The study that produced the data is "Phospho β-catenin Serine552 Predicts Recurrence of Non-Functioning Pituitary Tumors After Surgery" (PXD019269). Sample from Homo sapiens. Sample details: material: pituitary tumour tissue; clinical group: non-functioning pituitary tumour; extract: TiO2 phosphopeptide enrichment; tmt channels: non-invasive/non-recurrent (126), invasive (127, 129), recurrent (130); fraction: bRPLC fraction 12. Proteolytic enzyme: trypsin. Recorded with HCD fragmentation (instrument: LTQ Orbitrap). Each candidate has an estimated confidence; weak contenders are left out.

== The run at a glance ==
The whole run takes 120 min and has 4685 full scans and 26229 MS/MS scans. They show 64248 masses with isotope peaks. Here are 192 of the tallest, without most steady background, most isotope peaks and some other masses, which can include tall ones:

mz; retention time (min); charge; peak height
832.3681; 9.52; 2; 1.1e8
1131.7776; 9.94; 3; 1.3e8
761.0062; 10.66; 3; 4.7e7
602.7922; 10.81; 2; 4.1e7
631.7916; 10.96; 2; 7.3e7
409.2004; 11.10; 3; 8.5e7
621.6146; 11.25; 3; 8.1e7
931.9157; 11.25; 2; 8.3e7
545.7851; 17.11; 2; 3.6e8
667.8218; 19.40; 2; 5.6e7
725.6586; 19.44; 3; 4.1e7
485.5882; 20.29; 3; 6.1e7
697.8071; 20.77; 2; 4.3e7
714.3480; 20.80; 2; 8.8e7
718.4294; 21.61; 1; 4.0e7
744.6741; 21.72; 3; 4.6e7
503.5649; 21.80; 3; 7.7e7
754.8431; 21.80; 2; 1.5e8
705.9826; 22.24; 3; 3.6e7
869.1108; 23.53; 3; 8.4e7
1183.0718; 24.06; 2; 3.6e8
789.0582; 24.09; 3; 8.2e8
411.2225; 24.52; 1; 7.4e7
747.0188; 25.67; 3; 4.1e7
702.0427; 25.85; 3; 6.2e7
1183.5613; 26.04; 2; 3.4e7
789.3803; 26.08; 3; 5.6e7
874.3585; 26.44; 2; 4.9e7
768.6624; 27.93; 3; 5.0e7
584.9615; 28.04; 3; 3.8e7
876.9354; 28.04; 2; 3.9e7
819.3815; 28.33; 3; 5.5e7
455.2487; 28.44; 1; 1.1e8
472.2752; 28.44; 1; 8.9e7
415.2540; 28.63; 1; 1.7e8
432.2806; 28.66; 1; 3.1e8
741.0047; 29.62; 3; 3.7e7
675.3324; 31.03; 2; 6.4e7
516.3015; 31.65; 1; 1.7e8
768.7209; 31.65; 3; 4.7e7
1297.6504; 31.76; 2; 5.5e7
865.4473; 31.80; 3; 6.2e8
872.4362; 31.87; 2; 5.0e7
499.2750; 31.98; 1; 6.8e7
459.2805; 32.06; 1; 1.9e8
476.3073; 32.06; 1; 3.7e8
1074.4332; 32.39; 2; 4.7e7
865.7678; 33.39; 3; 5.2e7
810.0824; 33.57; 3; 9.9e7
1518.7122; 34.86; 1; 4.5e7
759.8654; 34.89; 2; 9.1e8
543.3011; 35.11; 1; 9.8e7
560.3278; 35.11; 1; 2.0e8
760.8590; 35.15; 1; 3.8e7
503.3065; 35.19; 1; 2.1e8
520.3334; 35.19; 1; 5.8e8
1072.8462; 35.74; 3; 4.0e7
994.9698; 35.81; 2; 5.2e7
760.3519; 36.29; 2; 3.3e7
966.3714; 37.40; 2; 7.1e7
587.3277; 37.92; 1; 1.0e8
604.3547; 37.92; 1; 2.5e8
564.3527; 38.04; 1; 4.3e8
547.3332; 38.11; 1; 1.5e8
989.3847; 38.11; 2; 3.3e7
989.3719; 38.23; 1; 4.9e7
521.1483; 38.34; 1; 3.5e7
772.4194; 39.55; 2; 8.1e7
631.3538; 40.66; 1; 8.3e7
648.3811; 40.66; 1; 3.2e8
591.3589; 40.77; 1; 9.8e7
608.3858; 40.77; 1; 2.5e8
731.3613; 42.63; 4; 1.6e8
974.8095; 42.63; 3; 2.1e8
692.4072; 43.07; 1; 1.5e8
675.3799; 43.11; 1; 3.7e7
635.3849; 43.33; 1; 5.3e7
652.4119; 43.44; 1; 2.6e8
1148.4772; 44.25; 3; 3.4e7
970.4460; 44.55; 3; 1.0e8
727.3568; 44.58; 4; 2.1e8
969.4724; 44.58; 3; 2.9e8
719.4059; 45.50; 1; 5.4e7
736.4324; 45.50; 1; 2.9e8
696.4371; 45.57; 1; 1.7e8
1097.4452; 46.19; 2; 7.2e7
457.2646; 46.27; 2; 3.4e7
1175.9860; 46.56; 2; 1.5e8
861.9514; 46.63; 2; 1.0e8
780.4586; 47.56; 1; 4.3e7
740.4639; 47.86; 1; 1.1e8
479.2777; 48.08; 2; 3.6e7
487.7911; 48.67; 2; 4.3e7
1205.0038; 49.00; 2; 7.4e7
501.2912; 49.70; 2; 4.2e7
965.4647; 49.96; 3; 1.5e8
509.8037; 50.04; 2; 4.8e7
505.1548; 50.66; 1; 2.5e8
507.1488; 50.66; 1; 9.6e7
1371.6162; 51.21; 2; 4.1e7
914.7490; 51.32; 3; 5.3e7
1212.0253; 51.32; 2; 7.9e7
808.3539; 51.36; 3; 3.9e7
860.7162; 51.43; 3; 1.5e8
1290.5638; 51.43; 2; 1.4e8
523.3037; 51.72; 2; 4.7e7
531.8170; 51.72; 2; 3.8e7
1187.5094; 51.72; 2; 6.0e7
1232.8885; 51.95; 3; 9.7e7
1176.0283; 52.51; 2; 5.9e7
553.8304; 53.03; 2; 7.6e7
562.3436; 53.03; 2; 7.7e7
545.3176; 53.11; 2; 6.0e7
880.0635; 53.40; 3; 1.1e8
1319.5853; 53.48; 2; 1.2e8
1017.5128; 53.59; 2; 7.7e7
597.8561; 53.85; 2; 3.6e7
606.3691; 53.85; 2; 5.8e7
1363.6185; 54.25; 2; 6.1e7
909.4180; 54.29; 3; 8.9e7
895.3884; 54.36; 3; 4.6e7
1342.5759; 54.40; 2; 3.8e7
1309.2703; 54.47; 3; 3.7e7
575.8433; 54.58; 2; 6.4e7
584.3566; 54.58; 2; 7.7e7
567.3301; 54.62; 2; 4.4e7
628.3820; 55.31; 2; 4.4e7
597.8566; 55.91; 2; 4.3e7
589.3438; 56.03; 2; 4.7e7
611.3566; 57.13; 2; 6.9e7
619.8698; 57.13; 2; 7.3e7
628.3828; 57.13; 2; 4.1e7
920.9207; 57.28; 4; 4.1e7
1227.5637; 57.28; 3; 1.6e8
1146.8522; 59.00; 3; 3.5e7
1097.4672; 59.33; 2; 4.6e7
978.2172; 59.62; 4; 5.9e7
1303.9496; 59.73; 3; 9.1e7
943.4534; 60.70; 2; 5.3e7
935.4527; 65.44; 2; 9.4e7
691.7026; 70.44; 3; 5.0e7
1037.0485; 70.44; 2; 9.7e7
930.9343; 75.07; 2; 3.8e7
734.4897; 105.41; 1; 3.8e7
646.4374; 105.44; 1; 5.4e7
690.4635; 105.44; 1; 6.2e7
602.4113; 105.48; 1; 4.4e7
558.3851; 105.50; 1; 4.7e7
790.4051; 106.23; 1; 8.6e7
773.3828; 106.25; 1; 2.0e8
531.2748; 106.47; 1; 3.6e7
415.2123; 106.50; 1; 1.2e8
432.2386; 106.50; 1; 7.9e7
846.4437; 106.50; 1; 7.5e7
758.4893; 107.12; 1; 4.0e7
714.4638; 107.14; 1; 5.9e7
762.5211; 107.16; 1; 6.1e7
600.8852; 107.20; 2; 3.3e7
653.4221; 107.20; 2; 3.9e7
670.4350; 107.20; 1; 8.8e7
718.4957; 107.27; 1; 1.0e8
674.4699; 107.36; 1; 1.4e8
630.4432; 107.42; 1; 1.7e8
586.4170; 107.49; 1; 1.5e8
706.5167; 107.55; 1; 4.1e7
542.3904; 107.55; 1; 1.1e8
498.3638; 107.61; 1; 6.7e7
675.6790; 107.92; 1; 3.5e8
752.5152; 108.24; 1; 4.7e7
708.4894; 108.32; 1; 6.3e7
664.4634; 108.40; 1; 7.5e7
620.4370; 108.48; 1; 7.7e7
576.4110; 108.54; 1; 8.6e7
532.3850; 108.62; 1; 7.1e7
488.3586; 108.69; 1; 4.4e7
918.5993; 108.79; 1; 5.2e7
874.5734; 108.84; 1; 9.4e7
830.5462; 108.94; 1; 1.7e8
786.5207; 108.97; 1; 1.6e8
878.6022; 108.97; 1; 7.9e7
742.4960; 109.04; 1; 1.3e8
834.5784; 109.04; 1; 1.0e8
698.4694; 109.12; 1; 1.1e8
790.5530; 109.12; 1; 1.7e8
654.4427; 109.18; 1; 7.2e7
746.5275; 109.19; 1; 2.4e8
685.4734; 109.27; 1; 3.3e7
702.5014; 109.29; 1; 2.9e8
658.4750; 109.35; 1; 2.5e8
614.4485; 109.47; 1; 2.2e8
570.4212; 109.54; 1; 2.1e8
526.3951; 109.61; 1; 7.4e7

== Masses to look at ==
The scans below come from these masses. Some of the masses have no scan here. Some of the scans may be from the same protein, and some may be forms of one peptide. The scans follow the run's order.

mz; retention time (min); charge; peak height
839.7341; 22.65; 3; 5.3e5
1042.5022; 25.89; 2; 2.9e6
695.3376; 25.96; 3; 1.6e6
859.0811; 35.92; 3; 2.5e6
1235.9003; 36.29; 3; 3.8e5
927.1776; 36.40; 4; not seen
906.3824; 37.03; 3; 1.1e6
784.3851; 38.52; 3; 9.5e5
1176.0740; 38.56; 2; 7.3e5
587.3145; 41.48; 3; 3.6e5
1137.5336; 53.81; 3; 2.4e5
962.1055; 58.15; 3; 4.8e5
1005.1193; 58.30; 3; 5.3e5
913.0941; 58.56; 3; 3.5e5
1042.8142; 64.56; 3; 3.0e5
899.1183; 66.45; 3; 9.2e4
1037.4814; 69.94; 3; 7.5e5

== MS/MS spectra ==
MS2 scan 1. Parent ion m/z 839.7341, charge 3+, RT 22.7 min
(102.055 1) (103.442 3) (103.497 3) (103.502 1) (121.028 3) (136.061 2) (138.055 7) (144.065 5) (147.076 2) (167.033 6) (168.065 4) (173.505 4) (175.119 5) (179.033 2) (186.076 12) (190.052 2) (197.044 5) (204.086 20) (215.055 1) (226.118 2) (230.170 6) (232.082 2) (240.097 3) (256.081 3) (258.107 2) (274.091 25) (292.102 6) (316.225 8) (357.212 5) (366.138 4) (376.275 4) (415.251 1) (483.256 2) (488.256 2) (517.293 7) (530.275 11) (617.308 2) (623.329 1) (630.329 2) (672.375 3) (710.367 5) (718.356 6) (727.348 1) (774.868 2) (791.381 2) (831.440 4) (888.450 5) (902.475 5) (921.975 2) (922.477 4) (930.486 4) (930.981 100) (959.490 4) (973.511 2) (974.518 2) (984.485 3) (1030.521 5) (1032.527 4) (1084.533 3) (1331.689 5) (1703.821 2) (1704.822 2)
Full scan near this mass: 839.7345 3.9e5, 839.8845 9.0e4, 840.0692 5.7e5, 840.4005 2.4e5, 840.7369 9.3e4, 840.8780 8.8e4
Best hit: [+229.1629]-GQDSTIAASEQQVAAR, carrying O-linked sugar of composition HexNAc1Hex1NeuAc1 (+656.228 Da) at an undetermined site
Confidence: 0.90
Source protein: Versican core protein (VCAN, P13611)
Peak identities:
immonium E: 102.06
ox HexNAc fragment: 138.06
ox HexNAc fragment: 144.07
ox HexNAc-2H2O: 168.07
y(1): 175.12
ox HexNAc-H2O: 186.08
ox HexNAc: 204.09
intact tag: 230.17
internal EQ-H2O: 240.10
internal EQ: 258.11
ox NeuAc-H2O: 274.09
ox NeuAc: 292.10
internal TIAA: 357.21
ox HexHexNAc: 366.14
b(2): 415.25
b(3): 530.28
b(4): 617.31
y(6): 672.38
b(5): 718.36
b(6): 831.44
y(8): 888.45
b(7): 902.48
Y0^2: 930.98
y(9): 959.49
b(8): 973.51
b(8) isotope: 974.52
y(10): 1030.52
Y1^2: 1032.53
y(13): 1331.69

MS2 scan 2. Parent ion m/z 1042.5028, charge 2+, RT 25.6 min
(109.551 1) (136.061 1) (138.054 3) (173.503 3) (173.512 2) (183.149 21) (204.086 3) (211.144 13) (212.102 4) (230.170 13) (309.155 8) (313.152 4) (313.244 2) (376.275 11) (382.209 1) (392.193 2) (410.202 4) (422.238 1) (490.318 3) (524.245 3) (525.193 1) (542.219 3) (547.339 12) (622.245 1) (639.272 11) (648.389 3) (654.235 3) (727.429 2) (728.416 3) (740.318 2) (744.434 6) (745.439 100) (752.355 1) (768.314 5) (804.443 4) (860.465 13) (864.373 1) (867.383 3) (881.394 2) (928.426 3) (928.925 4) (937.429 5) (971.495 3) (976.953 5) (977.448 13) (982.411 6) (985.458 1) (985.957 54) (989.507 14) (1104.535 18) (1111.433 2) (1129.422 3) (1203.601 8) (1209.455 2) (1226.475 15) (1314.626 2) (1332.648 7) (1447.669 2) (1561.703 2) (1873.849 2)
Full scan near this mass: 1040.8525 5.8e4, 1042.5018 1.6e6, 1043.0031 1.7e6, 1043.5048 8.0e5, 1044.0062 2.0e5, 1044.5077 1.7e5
Best hit: LPPNTNDEVDEDPTGNK[+229.1629]
Confidence: 0.99
Source protein: Splicing factor 3B subunit 3 (SF3B3, Q15393)
Peak identities:
a(2): 183.15
b(2): 211.14
internal PN: 212.10
intact tag: 230.17
internal PPN: 309.16
internal PNT: 313.15
y(1): 376.28
internal PPNT: 410.20
b(4): 422.24
y(2): 490.32
internal PPNTN: 524.25
internal PNTND: 542.22
y(3): 547.34
internal PPNTND: 639.27
y(4): 648.39
y(5)-H2O: 727.43
y(5)-NH3: 728.42
y(5): 745.44
b(7): 752.36
y(6): 860.47
b(8)-NH3: 864.37
b(8): 881.39
y(15)-H2O^2: 928.43
y(15)-NH3^2: 928.93
y(15)^2: 937.43
y(7)-H2O: 971.50
y(16)-H2O^2: 976.95
y(16)-NH3^2: 977.45
y(16)^2: 985.96
y(7): 989.51
y(8): 1104.54
y(9): 1203.60
y(10)-H2O: 1314.63
y(10): 1332.65
y(11): 1447.67
y(12): 1561.70
y(15): 1873.85

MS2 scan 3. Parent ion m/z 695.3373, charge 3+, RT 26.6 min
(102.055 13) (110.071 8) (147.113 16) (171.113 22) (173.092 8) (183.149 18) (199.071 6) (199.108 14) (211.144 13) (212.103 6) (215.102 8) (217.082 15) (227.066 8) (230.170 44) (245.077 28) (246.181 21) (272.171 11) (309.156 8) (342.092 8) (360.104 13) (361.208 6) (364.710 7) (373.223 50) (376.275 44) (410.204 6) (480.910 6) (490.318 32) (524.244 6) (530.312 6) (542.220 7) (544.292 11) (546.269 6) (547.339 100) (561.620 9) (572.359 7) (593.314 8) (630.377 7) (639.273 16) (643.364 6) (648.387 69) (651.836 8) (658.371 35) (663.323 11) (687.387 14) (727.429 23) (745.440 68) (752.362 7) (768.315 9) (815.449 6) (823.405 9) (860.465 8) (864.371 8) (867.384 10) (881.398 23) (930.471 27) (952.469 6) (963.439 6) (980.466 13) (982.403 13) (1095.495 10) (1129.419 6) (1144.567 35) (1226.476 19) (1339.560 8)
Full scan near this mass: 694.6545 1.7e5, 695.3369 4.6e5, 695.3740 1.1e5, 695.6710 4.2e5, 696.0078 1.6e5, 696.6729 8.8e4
Same neutral mass as scan 2, at another charge. Recurring here: that scan's b(7), b(8), y(1), y(2), y(3), y(4), y(5) and y(6).
Best hit: LPPNTNDEVDEDPTGNK[+229.1629]
Confidence: 0.99
Source protein: Splicing factor 3B subunit 3 (SF3B3, Q15393)
Peak identities:
immonium E: 102.06
internal PT-CO: 171.11
a(2): 183.15
internal PT: 199.11
b(2): 211.14
internal PN: 212.10
internal VD: 215.10
internal DE-CO: 217.08
internal DE-H2O: 227.07
intact tag: 230.17
internal DE: 245.08
internal PPN: 309.16
internal DED-H2O: 342.09
internal DED: 360.10
y(5)-NH3^2: 364.71
y(5)^2: 373.22
y(1): 376.28
internal PPNT: 410.20
y(2): 490.32
internal PPNTN: 524.24
y(3)-NH3: 530.31
internal PNTND: 542.22
y(3): 547.34
y(4)-H2O: 630.38
internal PPNTND: 639.27
y(4): 648.39
y(5)-H2O: 727.43
y(5): 745.44
b(7): 752.36
y(6): 860.47
b(8)-NH3: 864.37
b(8): 881.40
a(9): 952.47
b(9)-NH3: 963.44
b(9): 980.47
b(10): 1095.50
b(12): 1339.56

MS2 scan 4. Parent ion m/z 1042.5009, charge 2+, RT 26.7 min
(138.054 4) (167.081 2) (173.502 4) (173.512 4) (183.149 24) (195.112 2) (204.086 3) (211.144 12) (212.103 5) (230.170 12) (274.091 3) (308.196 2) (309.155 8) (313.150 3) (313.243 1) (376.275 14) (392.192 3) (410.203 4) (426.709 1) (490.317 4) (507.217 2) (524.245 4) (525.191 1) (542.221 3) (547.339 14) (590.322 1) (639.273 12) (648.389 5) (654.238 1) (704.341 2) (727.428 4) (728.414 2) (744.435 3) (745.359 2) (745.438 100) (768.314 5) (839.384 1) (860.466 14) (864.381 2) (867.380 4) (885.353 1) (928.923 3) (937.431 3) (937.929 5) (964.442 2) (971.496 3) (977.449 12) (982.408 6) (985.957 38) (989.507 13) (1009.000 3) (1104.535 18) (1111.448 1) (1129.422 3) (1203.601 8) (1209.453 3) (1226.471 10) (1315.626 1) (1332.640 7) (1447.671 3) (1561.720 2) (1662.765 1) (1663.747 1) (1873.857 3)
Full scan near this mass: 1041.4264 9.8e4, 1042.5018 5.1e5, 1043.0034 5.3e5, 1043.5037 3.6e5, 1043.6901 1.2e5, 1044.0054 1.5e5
Same neutral mass as scan 3, in a different charge state and at about the same time. Recurring here: that scan's b(2), y(1), y(2), y(3), y(4), y(5) and y(6).
Best hit: LPPNTNDEVDEDPTGNK[+229.1629]
Confidence: 0.99
Source protein: Splicing factor 3B subunit 3 (SF3B3, Q15393)
Peak identities:
a(2): 183.15
internal PP: 195.11
b(2): 211.14
internal PN: 212.10
intact tag: 230.17
b(3): 308.20
internal PPN: 309.16
internal PNT: 313.15
y(1): 376.28
internal PPNT: 410.20
y(2): 490.32
internal PPNTN: 524.25
internal PNTND: 542.22
y(3): 547.34
internal PPNTND: 639.27
y(4): 648.39
y(5)-H2O: 727.43
y(5)-NH3: 728.41
y(5): 745.44
y(6): 860.47
y(15)-NH3^2: 928.92
y(15)^2: 937.43
y(15)^2 isotope: 937.93
y(7)-H2O: 971.50
y(16)-NH3^2: 977.45
y(16)^2: 985.96
y(7): 989.51
y(8): 1104.54
y(9): 1203.60
y(10)-NH3: 1315.63
y(10): 1332.64
y(11): 1447.67
y(12): 1561.72
y(13): 1662.77
y(15): 1873.86

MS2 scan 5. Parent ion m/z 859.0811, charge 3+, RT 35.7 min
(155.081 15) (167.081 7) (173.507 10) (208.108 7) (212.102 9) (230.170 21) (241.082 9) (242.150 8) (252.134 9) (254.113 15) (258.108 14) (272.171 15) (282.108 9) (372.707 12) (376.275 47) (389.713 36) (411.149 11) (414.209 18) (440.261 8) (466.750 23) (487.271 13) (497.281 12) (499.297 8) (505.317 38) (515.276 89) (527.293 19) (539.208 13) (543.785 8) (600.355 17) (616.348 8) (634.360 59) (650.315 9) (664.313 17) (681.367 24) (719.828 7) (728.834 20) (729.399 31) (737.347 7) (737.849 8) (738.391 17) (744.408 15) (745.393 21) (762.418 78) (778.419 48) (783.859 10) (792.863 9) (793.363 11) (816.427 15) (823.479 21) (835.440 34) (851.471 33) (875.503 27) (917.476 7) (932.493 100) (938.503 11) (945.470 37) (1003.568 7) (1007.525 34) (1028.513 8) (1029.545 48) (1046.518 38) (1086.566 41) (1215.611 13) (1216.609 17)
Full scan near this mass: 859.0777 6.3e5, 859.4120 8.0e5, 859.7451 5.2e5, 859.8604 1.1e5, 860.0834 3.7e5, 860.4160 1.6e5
Best hit: [+229.1629]-QEIESETTS[+79.9663]EEQIQEEK[+229.1629]
Confidence: 0.70
Alternatives: [+229.1629]-QEIESETT[+79.9663]SEEQIQEEK[+229.1629] 0.20
The peaks do not settle the modification site.
Source protein: Versican core protein (VCAN, P13611)
Peak identities (best match):
intact tag: 230.17
y(4)-H2O^2: 372.71
y(1): 376.28
b(2): 487.27
y(2): 505.32
b(3): 600.36
y(3)-H2O: 616.35
y(3): 634.36
b(4): 729.40
y(4)-H2O: 744.41
y(4)-NH3: 745.39
y(4): 762.42
b(5): 816.43
y(5): 875.50
a(6): 917.48
b(6): 945.47
y(6): 1003.57
b(7)-H2O: 1028.51
b(7): 1046.52

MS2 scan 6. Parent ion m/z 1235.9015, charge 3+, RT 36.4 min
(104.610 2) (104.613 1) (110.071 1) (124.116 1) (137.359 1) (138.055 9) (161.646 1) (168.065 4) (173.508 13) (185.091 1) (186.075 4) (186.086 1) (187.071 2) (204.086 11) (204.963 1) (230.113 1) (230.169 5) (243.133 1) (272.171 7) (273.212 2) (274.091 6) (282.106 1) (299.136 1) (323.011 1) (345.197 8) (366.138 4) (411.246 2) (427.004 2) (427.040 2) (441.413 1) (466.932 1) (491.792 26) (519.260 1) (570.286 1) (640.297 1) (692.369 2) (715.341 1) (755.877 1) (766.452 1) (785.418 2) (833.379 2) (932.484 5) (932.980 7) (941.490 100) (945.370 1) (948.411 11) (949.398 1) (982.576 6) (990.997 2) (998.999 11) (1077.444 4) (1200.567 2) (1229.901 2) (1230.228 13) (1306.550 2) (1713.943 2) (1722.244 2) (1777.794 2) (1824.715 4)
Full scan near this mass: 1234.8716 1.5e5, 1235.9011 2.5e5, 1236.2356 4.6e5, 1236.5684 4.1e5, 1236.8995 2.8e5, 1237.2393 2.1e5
Best hit: [+229.1629]-DSSGQEDETQSSNDDPSQSVASQDAQEIIRPR
Confidence: 0.90
Source protein: Mesoderm induction early response protein 1 (MIER1, Q8N108)
Peak identities:
internal PS: 185.09
internal GQ: 186.09
internal DA: 187.07
internal TQ: 230.11
intact tag: 230.17
internal EI: 243.13
y(2): 272.17
b(1): 345.20
y(3)-NH3: 411.25
y(8)^2: 491.79
b(3): 519.26
internal PSQSVA: 570.29
y(12)^2: 692.37
y(6)-NH3: 766.45
y(14)^2: 785.42
b(6): 833.38
y(17)-H2O^2: 932.48
y(17)-NH3^2: 932.98
y(17)^2: 941.49
b(7): 948.41
y(8): 982.58
y(18)^2: 999.00
b(8): 1077.44
y(22)^2: 1200.57
precursor-H2O^3: 1229.90
precursor-NH3^3: 1230.23
b(10): 1306.55
b(15): 1824.72

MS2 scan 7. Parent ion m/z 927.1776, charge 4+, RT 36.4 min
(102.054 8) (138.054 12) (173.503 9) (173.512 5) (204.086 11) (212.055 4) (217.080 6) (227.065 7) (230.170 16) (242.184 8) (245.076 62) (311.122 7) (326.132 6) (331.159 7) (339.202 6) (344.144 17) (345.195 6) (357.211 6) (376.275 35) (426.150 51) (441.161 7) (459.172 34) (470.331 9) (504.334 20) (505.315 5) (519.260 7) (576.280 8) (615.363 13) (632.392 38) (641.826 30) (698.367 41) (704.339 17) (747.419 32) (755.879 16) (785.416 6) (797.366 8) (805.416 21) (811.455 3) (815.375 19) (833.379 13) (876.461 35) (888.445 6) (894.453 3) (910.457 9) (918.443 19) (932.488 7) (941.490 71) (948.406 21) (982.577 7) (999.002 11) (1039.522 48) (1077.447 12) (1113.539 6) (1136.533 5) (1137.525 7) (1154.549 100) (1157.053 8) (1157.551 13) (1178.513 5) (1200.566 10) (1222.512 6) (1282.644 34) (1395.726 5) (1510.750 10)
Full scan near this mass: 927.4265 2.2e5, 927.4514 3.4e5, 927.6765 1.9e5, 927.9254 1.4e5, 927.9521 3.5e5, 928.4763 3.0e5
The same neutral mass as scan 6, at another charge and at about the same time. The peaks in common include that scan's b(6), b(7), b(8), y(8), y(14)^2, y(17)^2, y(18)^2 and y(22)^2.
Best hit: [+229.1629]-DSSGQEDETQSSNDDPSQSVASQDAQEIIRPR
Confidence: 0.90
Source protein: Mesoderm induction early response protein 1 (MIER1, Q8N108)
Peak identities:
immonium E: 102.05
intact tag: 230.17
b(1): 345.20
b(3): 519.26
b(4): 576.28
b(5): 704.34
y(14)^2: 785.42
b(6)-H2O: 815.38
b(6): 833.38
y(17)-H2O^2: 932.49
y(17)^2: 941.49
b(7): 948.41
y(8): 982.58
y(18)^2: 999.00
b(8): 1077.45
y(20)^2: 1113.54
y(21)^2: 1157.05
y(21)^2 isotope: 1157.55
y(22)^2: 1200.57

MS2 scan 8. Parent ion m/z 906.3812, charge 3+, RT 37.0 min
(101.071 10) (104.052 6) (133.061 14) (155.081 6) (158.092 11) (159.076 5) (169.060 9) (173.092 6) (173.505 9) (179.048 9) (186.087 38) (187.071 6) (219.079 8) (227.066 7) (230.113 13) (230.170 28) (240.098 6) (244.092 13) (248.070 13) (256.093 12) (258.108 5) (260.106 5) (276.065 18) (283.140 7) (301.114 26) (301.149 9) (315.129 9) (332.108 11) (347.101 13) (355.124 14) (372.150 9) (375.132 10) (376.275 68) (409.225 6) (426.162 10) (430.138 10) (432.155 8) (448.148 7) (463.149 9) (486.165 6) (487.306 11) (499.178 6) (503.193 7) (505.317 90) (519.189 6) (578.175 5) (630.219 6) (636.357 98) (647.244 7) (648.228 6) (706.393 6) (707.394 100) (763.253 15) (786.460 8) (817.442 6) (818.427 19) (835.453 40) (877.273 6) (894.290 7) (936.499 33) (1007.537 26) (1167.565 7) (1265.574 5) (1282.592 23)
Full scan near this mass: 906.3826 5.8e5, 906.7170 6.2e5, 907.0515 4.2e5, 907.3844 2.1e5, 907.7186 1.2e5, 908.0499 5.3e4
Best hit: NADMSEDMQQDAVDC[+57.0215]ATQAMEK[+229.1629]
Confidence: 0.99
Source protein: Dynein light chain 2, cytoplasmic (DYNLL2, Q96FJ2)
Peak identities:
immonium Q: 101.07
immonium M: 104.05
internal AT-H2O: 155.08
a(2): 158.09
internal AD-CO: 159.08
b(2)-NH3: 169.06
internal AT: 173.09
b(2): 186.09
internal AD: 187.07
internal MS: 219.08
internal TQ: 230.11
intact tag: 230.17
internal QD: 244.09
internal DC[+57.0215]-CO: 248.07
internal MQ: 260.11
internal DC[+57.0215]: 276.07
internal ATQ-H2O: 283.14
b(3): 301.11
internal ATQ: 301.15
internal QDA: 315.13
internal SED: 332.11
internal DC[+57.0215]A: 347.10
internal QQD: 372.15
internal DMQ: 375.13
y(1): 376.28
y(5)-H2O^2: 409.23
b(4): 432.16
internal DC[+57.0215]AT: 448.15
internal DMSE: 463.15
y(2)-H2O: 487.31
internal DMQQ: 503.19
y(2): 505.32
b(5): 519.19
b(6)-H2O: 630.22
y(3): 636.36
b(6): 648.23
y(4): 707.39
b(7): 763.25
y(5)-H2O: 817.44
y(5)-NH3: 818.43
y(5): 835.45
b(8)-NH3: 877.27
b(8): 894.29
y(6): 936.50
y(7): 1007.54
y(8): 1167.57
y(9)-NH3: 1265.57
y(9): 1282.59

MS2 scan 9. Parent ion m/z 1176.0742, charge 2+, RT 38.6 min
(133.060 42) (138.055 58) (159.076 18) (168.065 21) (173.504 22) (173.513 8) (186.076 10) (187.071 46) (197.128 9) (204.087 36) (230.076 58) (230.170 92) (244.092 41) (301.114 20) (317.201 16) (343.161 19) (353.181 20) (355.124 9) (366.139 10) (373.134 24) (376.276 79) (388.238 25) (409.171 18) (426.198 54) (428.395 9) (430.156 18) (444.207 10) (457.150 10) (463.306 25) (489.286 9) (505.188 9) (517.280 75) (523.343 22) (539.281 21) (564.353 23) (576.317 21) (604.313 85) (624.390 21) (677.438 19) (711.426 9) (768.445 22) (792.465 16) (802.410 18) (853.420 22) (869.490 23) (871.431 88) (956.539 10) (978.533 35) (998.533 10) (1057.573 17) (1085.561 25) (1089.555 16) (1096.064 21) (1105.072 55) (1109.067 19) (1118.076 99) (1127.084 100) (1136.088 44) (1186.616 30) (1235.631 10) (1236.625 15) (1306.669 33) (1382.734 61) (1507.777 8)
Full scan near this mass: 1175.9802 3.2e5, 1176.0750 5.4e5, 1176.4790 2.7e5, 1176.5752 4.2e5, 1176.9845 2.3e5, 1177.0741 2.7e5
Best hit: [+229.1629]-SAESPTS[+79.9663]PVTSETGSTFK[+229.1629]
Confidence: 0.98
Source protein: A-kinase anchor protein 12 (AKAP12, Q02952)
Peak identities:
intact tag: 230.17
b(1): 317.20
y(1): 376.28
b(2): 388.24
a(3): 489.29
b(3): 517.28
y(2): 523.34
a(4): 576.32
b(4): 604.31
y(3): 624.39
y(4): 711.43
y(5): 768.45
b(6): 802.41
y(6): 869.49
b(7)-H3PO4: 871.43
y(7): 998.53
y(8): 1085.56
precursor-H3PO4^2: 1127.08
y(9): 1186.62
y(11): 1382.73

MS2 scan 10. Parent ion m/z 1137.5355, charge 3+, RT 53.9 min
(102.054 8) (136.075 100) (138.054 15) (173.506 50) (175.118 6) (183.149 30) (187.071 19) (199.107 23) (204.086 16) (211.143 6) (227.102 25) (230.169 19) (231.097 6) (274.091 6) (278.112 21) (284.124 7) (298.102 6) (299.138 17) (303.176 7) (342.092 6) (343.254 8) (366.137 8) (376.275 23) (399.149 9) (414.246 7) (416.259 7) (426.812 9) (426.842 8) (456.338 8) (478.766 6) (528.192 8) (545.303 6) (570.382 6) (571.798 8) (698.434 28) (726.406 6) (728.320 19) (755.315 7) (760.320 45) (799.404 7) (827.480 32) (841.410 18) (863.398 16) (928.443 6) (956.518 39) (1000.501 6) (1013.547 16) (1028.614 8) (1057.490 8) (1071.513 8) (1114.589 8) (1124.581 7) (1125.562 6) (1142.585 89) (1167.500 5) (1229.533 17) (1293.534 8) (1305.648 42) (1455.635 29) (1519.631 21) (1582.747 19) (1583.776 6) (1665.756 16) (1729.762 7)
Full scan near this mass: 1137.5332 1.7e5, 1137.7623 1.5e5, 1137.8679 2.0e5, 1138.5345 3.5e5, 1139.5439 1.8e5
Best hit: [+229.1629]-LLNQEEGEYYNVPIPEGDEEGNM[+15.9949]ELRQ
Confidence: 0.99
Source protein: Protein kinase C alpha type (PRKCA, P17252)
Peak identities:
immonium E: 102.05
immonium Y: 136.08
internal PI-CO: 183.15
internal EG: 187.07
internal PE-CO: 199.11
internal PI: 211.14
internal PE: 227.10
intact tag: 230.17
internal YN: 278.11
internal PEG: 284.12
y(2): 303.18
b(1): 343.25
internal PEGD: 399.15
y(3): 416.26
b(2): 456.34
internal PEGDE: 528.19
y(4): 545.30
b(3): 570.38
b(4): 698.43
y(13)-CH4SO^2: 728.32
y(13)^2: 760.32
y(7)-CH4SO: 799.40
b(5): 827.48
y(7): 863.40
y(8)-CH4SO: 928.44
b(6): 956.52
b(7): 1013.55
y(9)-CH4SO: 1057.49
a(8): 1114.59
b(8)-H2O: 1124.58
b(8)-NH3: 1125.56
b(8): 1142.59
y(11)-CH4SO: 1229.53
y(11): 1293.53
b(9): 1305.65
y(13)-CH4SO: 1455.64
y(13): 1519.63
b(11): 1582.75
y(15)-CH4SO: 1665.76
y(15): 1729.76

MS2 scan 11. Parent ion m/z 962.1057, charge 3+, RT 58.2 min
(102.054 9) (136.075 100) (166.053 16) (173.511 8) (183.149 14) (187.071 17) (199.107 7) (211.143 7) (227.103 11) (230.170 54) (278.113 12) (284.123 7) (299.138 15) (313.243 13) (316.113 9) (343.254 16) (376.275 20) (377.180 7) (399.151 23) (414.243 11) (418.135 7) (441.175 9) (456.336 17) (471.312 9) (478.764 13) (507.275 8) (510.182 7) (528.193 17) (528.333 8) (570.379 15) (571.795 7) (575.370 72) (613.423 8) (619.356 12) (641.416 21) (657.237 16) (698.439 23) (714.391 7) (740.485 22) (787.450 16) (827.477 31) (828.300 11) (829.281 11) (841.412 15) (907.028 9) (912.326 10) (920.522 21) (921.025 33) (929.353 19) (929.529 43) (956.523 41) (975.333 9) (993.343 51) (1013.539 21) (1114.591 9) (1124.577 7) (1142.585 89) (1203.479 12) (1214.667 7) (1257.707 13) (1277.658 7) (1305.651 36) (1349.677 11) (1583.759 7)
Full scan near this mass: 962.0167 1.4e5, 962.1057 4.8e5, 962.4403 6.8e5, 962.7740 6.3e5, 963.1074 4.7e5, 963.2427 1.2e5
Relative to scan 10, this peptide measures about 526.29 Da lighter. The peaks in common include scan 10's b(2), b(3), b(4), b(5), b(6), b(7), b(8) and b(9). Moved by the same mass: that scan's y(13) to 993.34 (y(9) here), y(15) to 1203.48 (y(11) here).
Best hit: [+229.1629]-LLNQEEGEYYNVPIPEGDEEGNM[+15.9949]
Confidence: 0.80
Alternatives: [+229.1629]-LLNQEEGEYYNVPIP[+15.9949]EGDEEGNM 0.15
The peaks do not settle the modification site.
Source protein: Protein kinase C alpha type (PRKCA, P17252)
Peak identities (best match):
immonium E: 102.05
immonium Y: 136.08
y(1): 166.05
intact tag: 230.17
internal PEG: 284.12
internal EEG: 316.11
b(1): 343.25
internal YNV: 377.18
internal PEGD: 399.15
internal YYN: 441.18
b(2): 456.34
internal PEGDE: 528.19
b(3): 570.38
internal PEGDEE: 657.24
b(4): 698.44
b(5): 827.48
b(6): 956.52
y(9)-H2O: 975.33
y(9): 993.34
b(7): 1013.54
a(8): 1114.59
b(8)-H2O: 1124.58
b(8): 1142.59
y(11): 1203.48
a(9): 1277.66
b(9): 1305.65

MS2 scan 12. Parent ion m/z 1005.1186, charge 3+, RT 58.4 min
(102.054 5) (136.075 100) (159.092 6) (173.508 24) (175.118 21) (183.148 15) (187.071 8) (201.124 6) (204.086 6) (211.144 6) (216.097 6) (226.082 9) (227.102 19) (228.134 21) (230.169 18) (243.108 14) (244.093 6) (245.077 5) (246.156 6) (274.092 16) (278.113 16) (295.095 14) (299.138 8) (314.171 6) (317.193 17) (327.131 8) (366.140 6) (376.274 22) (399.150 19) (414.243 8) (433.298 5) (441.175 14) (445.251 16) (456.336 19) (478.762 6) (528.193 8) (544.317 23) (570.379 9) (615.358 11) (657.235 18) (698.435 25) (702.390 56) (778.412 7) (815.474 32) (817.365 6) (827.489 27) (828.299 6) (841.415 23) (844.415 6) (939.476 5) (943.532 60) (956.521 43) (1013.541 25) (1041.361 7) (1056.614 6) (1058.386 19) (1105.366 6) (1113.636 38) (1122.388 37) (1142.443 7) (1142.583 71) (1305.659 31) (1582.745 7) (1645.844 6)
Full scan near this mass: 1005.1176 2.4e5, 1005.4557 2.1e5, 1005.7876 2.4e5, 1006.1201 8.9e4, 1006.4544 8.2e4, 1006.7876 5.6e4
Relative to scan 10, the neutral mass is about 397.25 Da lighter. The peaks in common include that scan's b(2), b(3), b(4), b(6), b(7), b(8), b(9) and b(11). Shifted by that mass: that scan's y(13) to 1122.39 (y(10) here).
Best hit: [+229.1629]-LLNQEEGEYYNVPIPEGDEEGNM[+15.9949]E
Confidence: 0.90
Source protein: Protein kinase C alpha type (PRKCA, P17252)
Peak identities:
immonium E: 102.05
immonium Y: 136.08
intact tag: 230.17
y(2): 295.10
internal PEGD: 399.15
internal YYN: 441.18
b(2): 456.34
internal PEGDE: 528.19
b(3): 570.38
internal PEGDEE: 657.24
b(4): 698.44
b(6): 956.52
b(7): 1013.54
y(10)-CH4SO: 1058.39
y(10)-NH3: 1105.37
y(10): 1122.39
b(8): 1142.58
b(9): 1305.66
b(11): 1582.75

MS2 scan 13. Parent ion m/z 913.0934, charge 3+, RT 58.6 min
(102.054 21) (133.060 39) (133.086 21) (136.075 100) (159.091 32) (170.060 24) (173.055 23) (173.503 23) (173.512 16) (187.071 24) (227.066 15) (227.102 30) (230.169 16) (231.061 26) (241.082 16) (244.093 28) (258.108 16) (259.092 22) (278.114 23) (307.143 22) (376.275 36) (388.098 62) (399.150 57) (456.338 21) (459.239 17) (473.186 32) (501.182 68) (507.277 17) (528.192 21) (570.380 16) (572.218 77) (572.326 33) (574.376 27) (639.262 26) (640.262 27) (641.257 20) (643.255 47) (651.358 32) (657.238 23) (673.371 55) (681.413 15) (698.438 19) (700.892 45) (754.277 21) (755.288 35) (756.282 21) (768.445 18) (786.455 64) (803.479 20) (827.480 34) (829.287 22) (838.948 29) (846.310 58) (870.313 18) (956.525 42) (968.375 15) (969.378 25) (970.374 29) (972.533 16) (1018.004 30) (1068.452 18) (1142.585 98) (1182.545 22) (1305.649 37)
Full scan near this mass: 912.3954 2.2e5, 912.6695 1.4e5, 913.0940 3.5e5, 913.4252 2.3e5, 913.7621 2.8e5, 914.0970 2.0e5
Relative to scan 12, the neutral mass is about 276.08 Da lighter. Shared peaks include that scan's b(2), b(3), b(4), b(6), b(8) and b(9). Moved by the same mass: scan 12's y(10) to 846.31 (y(8) here).
Best hit: [+229.1629]-LLNQEEGEYYNVPIPEGDEEGN
Confidence: 0.90
Source protein: Protein kinase C alpha type (PRKCA, P17252)
Peak identities:
immonium E: 102.05
y(1): 133.06
immonium Y: 136.08
y(2)-NH3: 173.06
intact tag: 230.17
internal PEGD: 399.15
b(2): 456.34
internal PEGDE: 528.19
b(3): 570.38
internal PEGDEE: 657.24
b(4)-NH3: 681.41
b(4): 698.44
b(5): 827.48
y(8)-NH3: 829.29
y(8): 846.31
b(6): 956.53
b(8): 1142.59
b(9): 1305.65

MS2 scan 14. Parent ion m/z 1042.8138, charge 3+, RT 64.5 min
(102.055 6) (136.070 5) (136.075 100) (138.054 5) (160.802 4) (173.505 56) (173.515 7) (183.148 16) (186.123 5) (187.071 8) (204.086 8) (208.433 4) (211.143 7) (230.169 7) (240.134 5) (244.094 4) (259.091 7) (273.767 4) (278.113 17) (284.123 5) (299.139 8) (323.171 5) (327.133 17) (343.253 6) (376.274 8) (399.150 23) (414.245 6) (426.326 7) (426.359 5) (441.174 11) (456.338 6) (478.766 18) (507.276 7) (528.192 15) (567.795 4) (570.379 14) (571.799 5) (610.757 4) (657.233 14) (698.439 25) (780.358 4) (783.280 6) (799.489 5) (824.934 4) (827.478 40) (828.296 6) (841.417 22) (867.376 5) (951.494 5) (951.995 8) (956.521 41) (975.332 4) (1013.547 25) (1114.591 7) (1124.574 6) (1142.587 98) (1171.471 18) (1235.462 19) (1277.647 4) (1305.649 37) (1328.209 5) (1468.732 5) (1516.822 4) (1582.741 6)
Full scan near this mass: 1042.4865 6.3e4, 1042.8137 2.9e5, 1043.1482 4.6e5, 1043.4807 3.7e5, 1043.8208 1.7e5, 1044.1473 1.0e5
Relative to scan 12, the neutral mass is about 113.09 Da heavier. The peaks in common include scan 12's b(2), b(3), b(4), b(6), b(7), b(8), b(9) and b(11). Shifted by that mass: that scan's y(10) to 1235.46 (y(11) here).
Best hit: [+229.1629]-LLNQEEGEYYNVPIPEGDEEGNM[+15.9949]EL
Confidence: 0.85
Alternatives: [+229.1629]-LLNQEEGEYYNVPIP[+15.9949]EGDEEGNMEL 0.15
The peaks do not settle the modification site.
Source protein: Protein kinase C alpha type (PRKCA, P17252)
Peak identities (best match):
immonium E: 102.06
immonium Y: 136.08
internal PI-CO: 183.15
internal EG: 187.07
internal PI: 211.14
intact tag: 230.17
internal EE: 259.09
internal YN: 278.11
internal PEG: 284.12
internal YY-CO: 299.14
internal YY: 327.13
b(1): 343.25
internal PEGD: 399.15
internal YYN: 441.17
b(2): 456.34
internal PEGDE: 528.19
b(3): 570.38
internal PEGDEE: 657.23
b(4): 698.44
a(5): 799.49
b(5): 827.48
b(6): 956.52
b(7): 1013.55
a(8): 1114.59
b(8)-H2O: 1124.57
b(8): 1142.59
y(11)-CH4SO: 1171.47
y(11): 1235.46
a(9): 1277.65
b(9): 1305.65
b(11): 1582.74

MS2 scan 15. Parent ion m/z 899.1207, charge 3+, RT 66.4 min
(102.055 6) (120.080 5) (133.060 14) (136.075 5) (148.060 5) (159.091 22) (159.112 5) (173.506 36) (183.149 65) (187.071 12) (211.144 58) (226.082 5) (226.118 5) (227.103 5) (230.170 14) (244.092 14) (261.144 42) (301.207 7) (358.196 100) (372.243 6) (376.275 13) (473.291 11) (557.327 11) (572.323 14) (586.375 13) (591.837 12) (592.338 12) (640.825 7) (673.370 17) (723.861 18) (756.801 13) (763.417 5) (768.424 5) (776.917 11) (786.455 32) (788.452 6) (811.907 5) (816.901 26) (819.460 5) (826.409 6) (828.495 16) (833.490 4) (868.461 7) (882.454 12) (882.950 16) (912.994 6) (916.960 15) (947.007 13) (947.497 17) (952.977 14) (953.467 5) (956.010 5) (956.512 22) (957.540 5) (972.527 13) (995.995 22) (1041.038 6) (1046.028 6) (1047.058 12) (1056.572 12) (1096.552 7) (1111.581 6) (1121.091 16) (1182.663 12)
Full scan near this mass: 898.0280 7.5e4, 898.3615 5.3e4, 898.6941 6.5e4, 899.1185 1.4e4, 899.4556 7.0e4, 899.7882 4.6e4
Best hit: [+229.1629]-AATIIEERS[+79.9663]PSWISASVTEPLE
Confidence: 0.99
Source protein: A-kinase anchor protein 12 (AKAP12, Q02952)
Peak identities:
immonium E: 102.06
y(1): 148.06
immonium W: 159.09
internal PL-CO: 183.15
internal PL: 211.14
internal EP: 227.10
intact tag: 230.17
y(2): 261.14
b(1): 301.21
y(3): 358.20
b(2): 372.24
b(3): 473.29
b(8)^2: 557.33
b(4): 586.38
b(9)-H3PO4^2: 591.84
b(9)-H3PO4^2 isotope: 592.34
b(9)^2: 640.83
b(11)-H2O^2: 723.86
b(12)-H3PO4^2: 776.92
b(12)-H2O^2: 816.90
b(6): 828.50
b(13)^2: 882.45
b(13)^2 isotope: 882.95
b(14)-H2O^2: 916.96
b(15)-NH3^2: 952.98
b(16)-H3PO4^2: 956.01
b(7): 957.54
b(16)-H2O^2: 996.00
b(17)-NH3^2: 1046.03
b(18)-NH3^2: 1096.55
b(9)-H3PO4: 1182.66

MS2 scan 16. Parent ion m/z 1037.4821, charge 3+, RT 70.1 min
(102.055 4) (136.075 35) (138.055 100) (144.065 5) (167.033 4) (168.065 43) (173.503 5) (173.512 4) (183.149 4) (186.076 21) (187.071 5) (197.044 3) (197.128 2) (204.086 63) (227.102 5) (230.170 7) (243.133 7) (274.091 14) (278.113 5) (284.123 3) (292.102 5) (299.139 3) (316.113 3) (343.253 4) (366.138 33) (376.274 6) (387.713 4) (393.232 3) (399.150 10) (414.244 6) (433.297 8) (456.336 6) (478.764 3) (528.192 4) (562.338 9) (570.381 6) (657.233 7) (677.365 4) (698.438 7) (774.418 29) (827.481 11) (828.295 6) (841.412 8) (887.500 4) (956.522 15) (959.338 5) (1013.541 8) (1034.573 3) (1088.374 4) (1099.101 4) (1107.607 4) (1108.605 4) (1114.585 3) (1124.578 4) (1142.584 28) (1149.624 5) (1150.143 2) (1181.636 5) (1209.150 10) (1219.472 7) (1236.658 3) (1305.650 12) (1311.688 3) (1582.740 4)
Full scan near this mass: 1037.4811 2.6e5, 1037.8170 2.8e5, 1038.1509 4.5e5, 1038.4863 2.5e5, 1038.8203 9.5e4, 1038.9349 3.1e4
Relative to scan 14, this peptide measures about 16.00 Da lighter. Recurring here: scan 14's b(3), b(4), b(5), b(6), b(7), b(8), b(9) and b(11). Moved by the same mass: that scan's y(11) to 1219.47.
Best hit: [+229.1629]-LLNQEEGEYYNVPIPEGDEEGNMEL
Confidence: 0.90
Source protein: Protein kinase C alpha type (PRKCA, P17252)
Peak identities:
immonium E: 102.06
immonium Y: 136.08
intact tag: 230.17
y(2)-H2O: 243.13
internal PEG: 284.12
internal EEG: 316.11
b(1): 343.25
internal PEGD: 399.15
b(2): 456.34
internal PEGDE: 528.19
b(3): 570.38
internal PEGDEE: 657.23
b(4): 698.44
b(5): 827.48
b(6): 956.52
b(7): 1013.54
a(8): 1114.59
b(8)-H2O: 1124.58
b(8): 1142.58
y(11): 1219.47
b(9): 1305.65
b(11): 1582.74

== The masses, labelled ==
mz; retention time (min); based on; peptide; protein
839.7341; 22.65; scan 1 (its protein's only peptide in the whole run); [+229.1629]-GQDSTIAASEQQVAAR plus O-linked sugar of composition HexNAc1Hex1NeuAc1 (+656.228 Da), site not determined; VCAN (rests on one peptide)
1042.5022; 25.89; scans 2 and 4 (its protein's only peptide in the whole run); LPPNTNDEVDEDPTGNK[+229.1629]; SF3B3 (rests on one peptide)
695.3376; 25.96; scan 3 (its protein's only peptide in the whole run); LPPNTNDEVDEDPTGNK[+229.1629]; SF3B3 (rests on one peptide)
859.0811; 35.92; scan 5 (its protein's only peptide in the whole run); [+229.1629]-QEIESETTS[+79.9663]EEQIQEEK[+229.1629] (site uncertain); VCAN (rests on one peptide)
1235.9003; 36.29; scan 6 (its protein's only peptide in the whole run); [+229.1629]-DSSGQEDETQSSNDDPSQSVASQDAQEIIRPR; MIER1 (rests on one peptide)
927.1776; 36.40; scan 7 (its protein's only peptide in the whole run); [+229.1629]-DSSGQEDETQSSNDDPSQSVASQDAQEIIRPR; MIER1 (rests on one peptide)
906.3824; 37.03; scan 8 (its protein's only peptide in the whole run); NADMSEDMQQDAVDC[+57.0215]ATQAMEK[+229.1629]; DYNLL2 (rests on one peptide)
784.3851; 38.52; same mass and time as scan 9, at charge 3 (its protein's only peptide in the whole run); [+229.1629]-SAESPTS[+79.9663]PVTSETGSTFK[+229.1629]; AKAP12 (rests on one peptide)
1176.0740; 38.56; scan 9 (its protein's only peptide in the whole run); [+229.1629]-SAESPTS[+79.9663]PVTSETGSTFK[+229.1629]; AKAP12 (rests on one peptide)
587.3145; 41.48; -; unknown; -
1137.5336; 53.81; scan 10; [+229.1629]-LLNQEEGEYYNVPIPEGDEEGNM[+15.9949]ELRQ; PRKCA
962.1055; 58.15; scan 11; [+229.1629]-LLNQEEGEYYNVPIPEGDEEGNM[+15.9949] (site uncertain); PRKCA
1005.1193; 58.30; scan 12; [+229.1629]-LLNQEEGEYYNVPIPEGDEEGNM[+15.9949]E; PRKCA
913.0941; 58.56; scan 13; [+229.1629]-LLNQEEGEYYNVPIPEGDEEGN; PRKCA
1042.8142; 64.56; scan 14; [+229.1629]-LLNQEEGEYYNVPIPEGDEEGNM[+15.9949]EL (site uncertain); PRKCA
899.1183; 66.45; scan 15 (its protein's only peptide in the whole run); [+229.1629]-AATIIEERS[+79.9663]PSWISASVTEPLE; AKAP12 (rests on one peptide)
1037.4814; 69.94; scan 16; [+229.1629]-LLNQEEGEYYNVPIPEGDEEGNMEL; PRKCA

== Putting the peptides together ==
- Scans 1 and 5: 2 peptides of Versican core protein (VCAN, P13611). These scans cover residues 2108-2124 and 3021-3036 of its 3396 residues.
- Scans 9 and 15: 2 peptides of A-kinase anchor protein 12 (AKAP12, Q02952). These scans cover residues 280-297 and 902-923 of its 1782 residues.
- Scans 10, 11, 12, 13, 14 and 16: 5 peptides of Protein kinase C alpha type (PRKCA, P17252). These scans cover residues 277-303 of its 672 residues.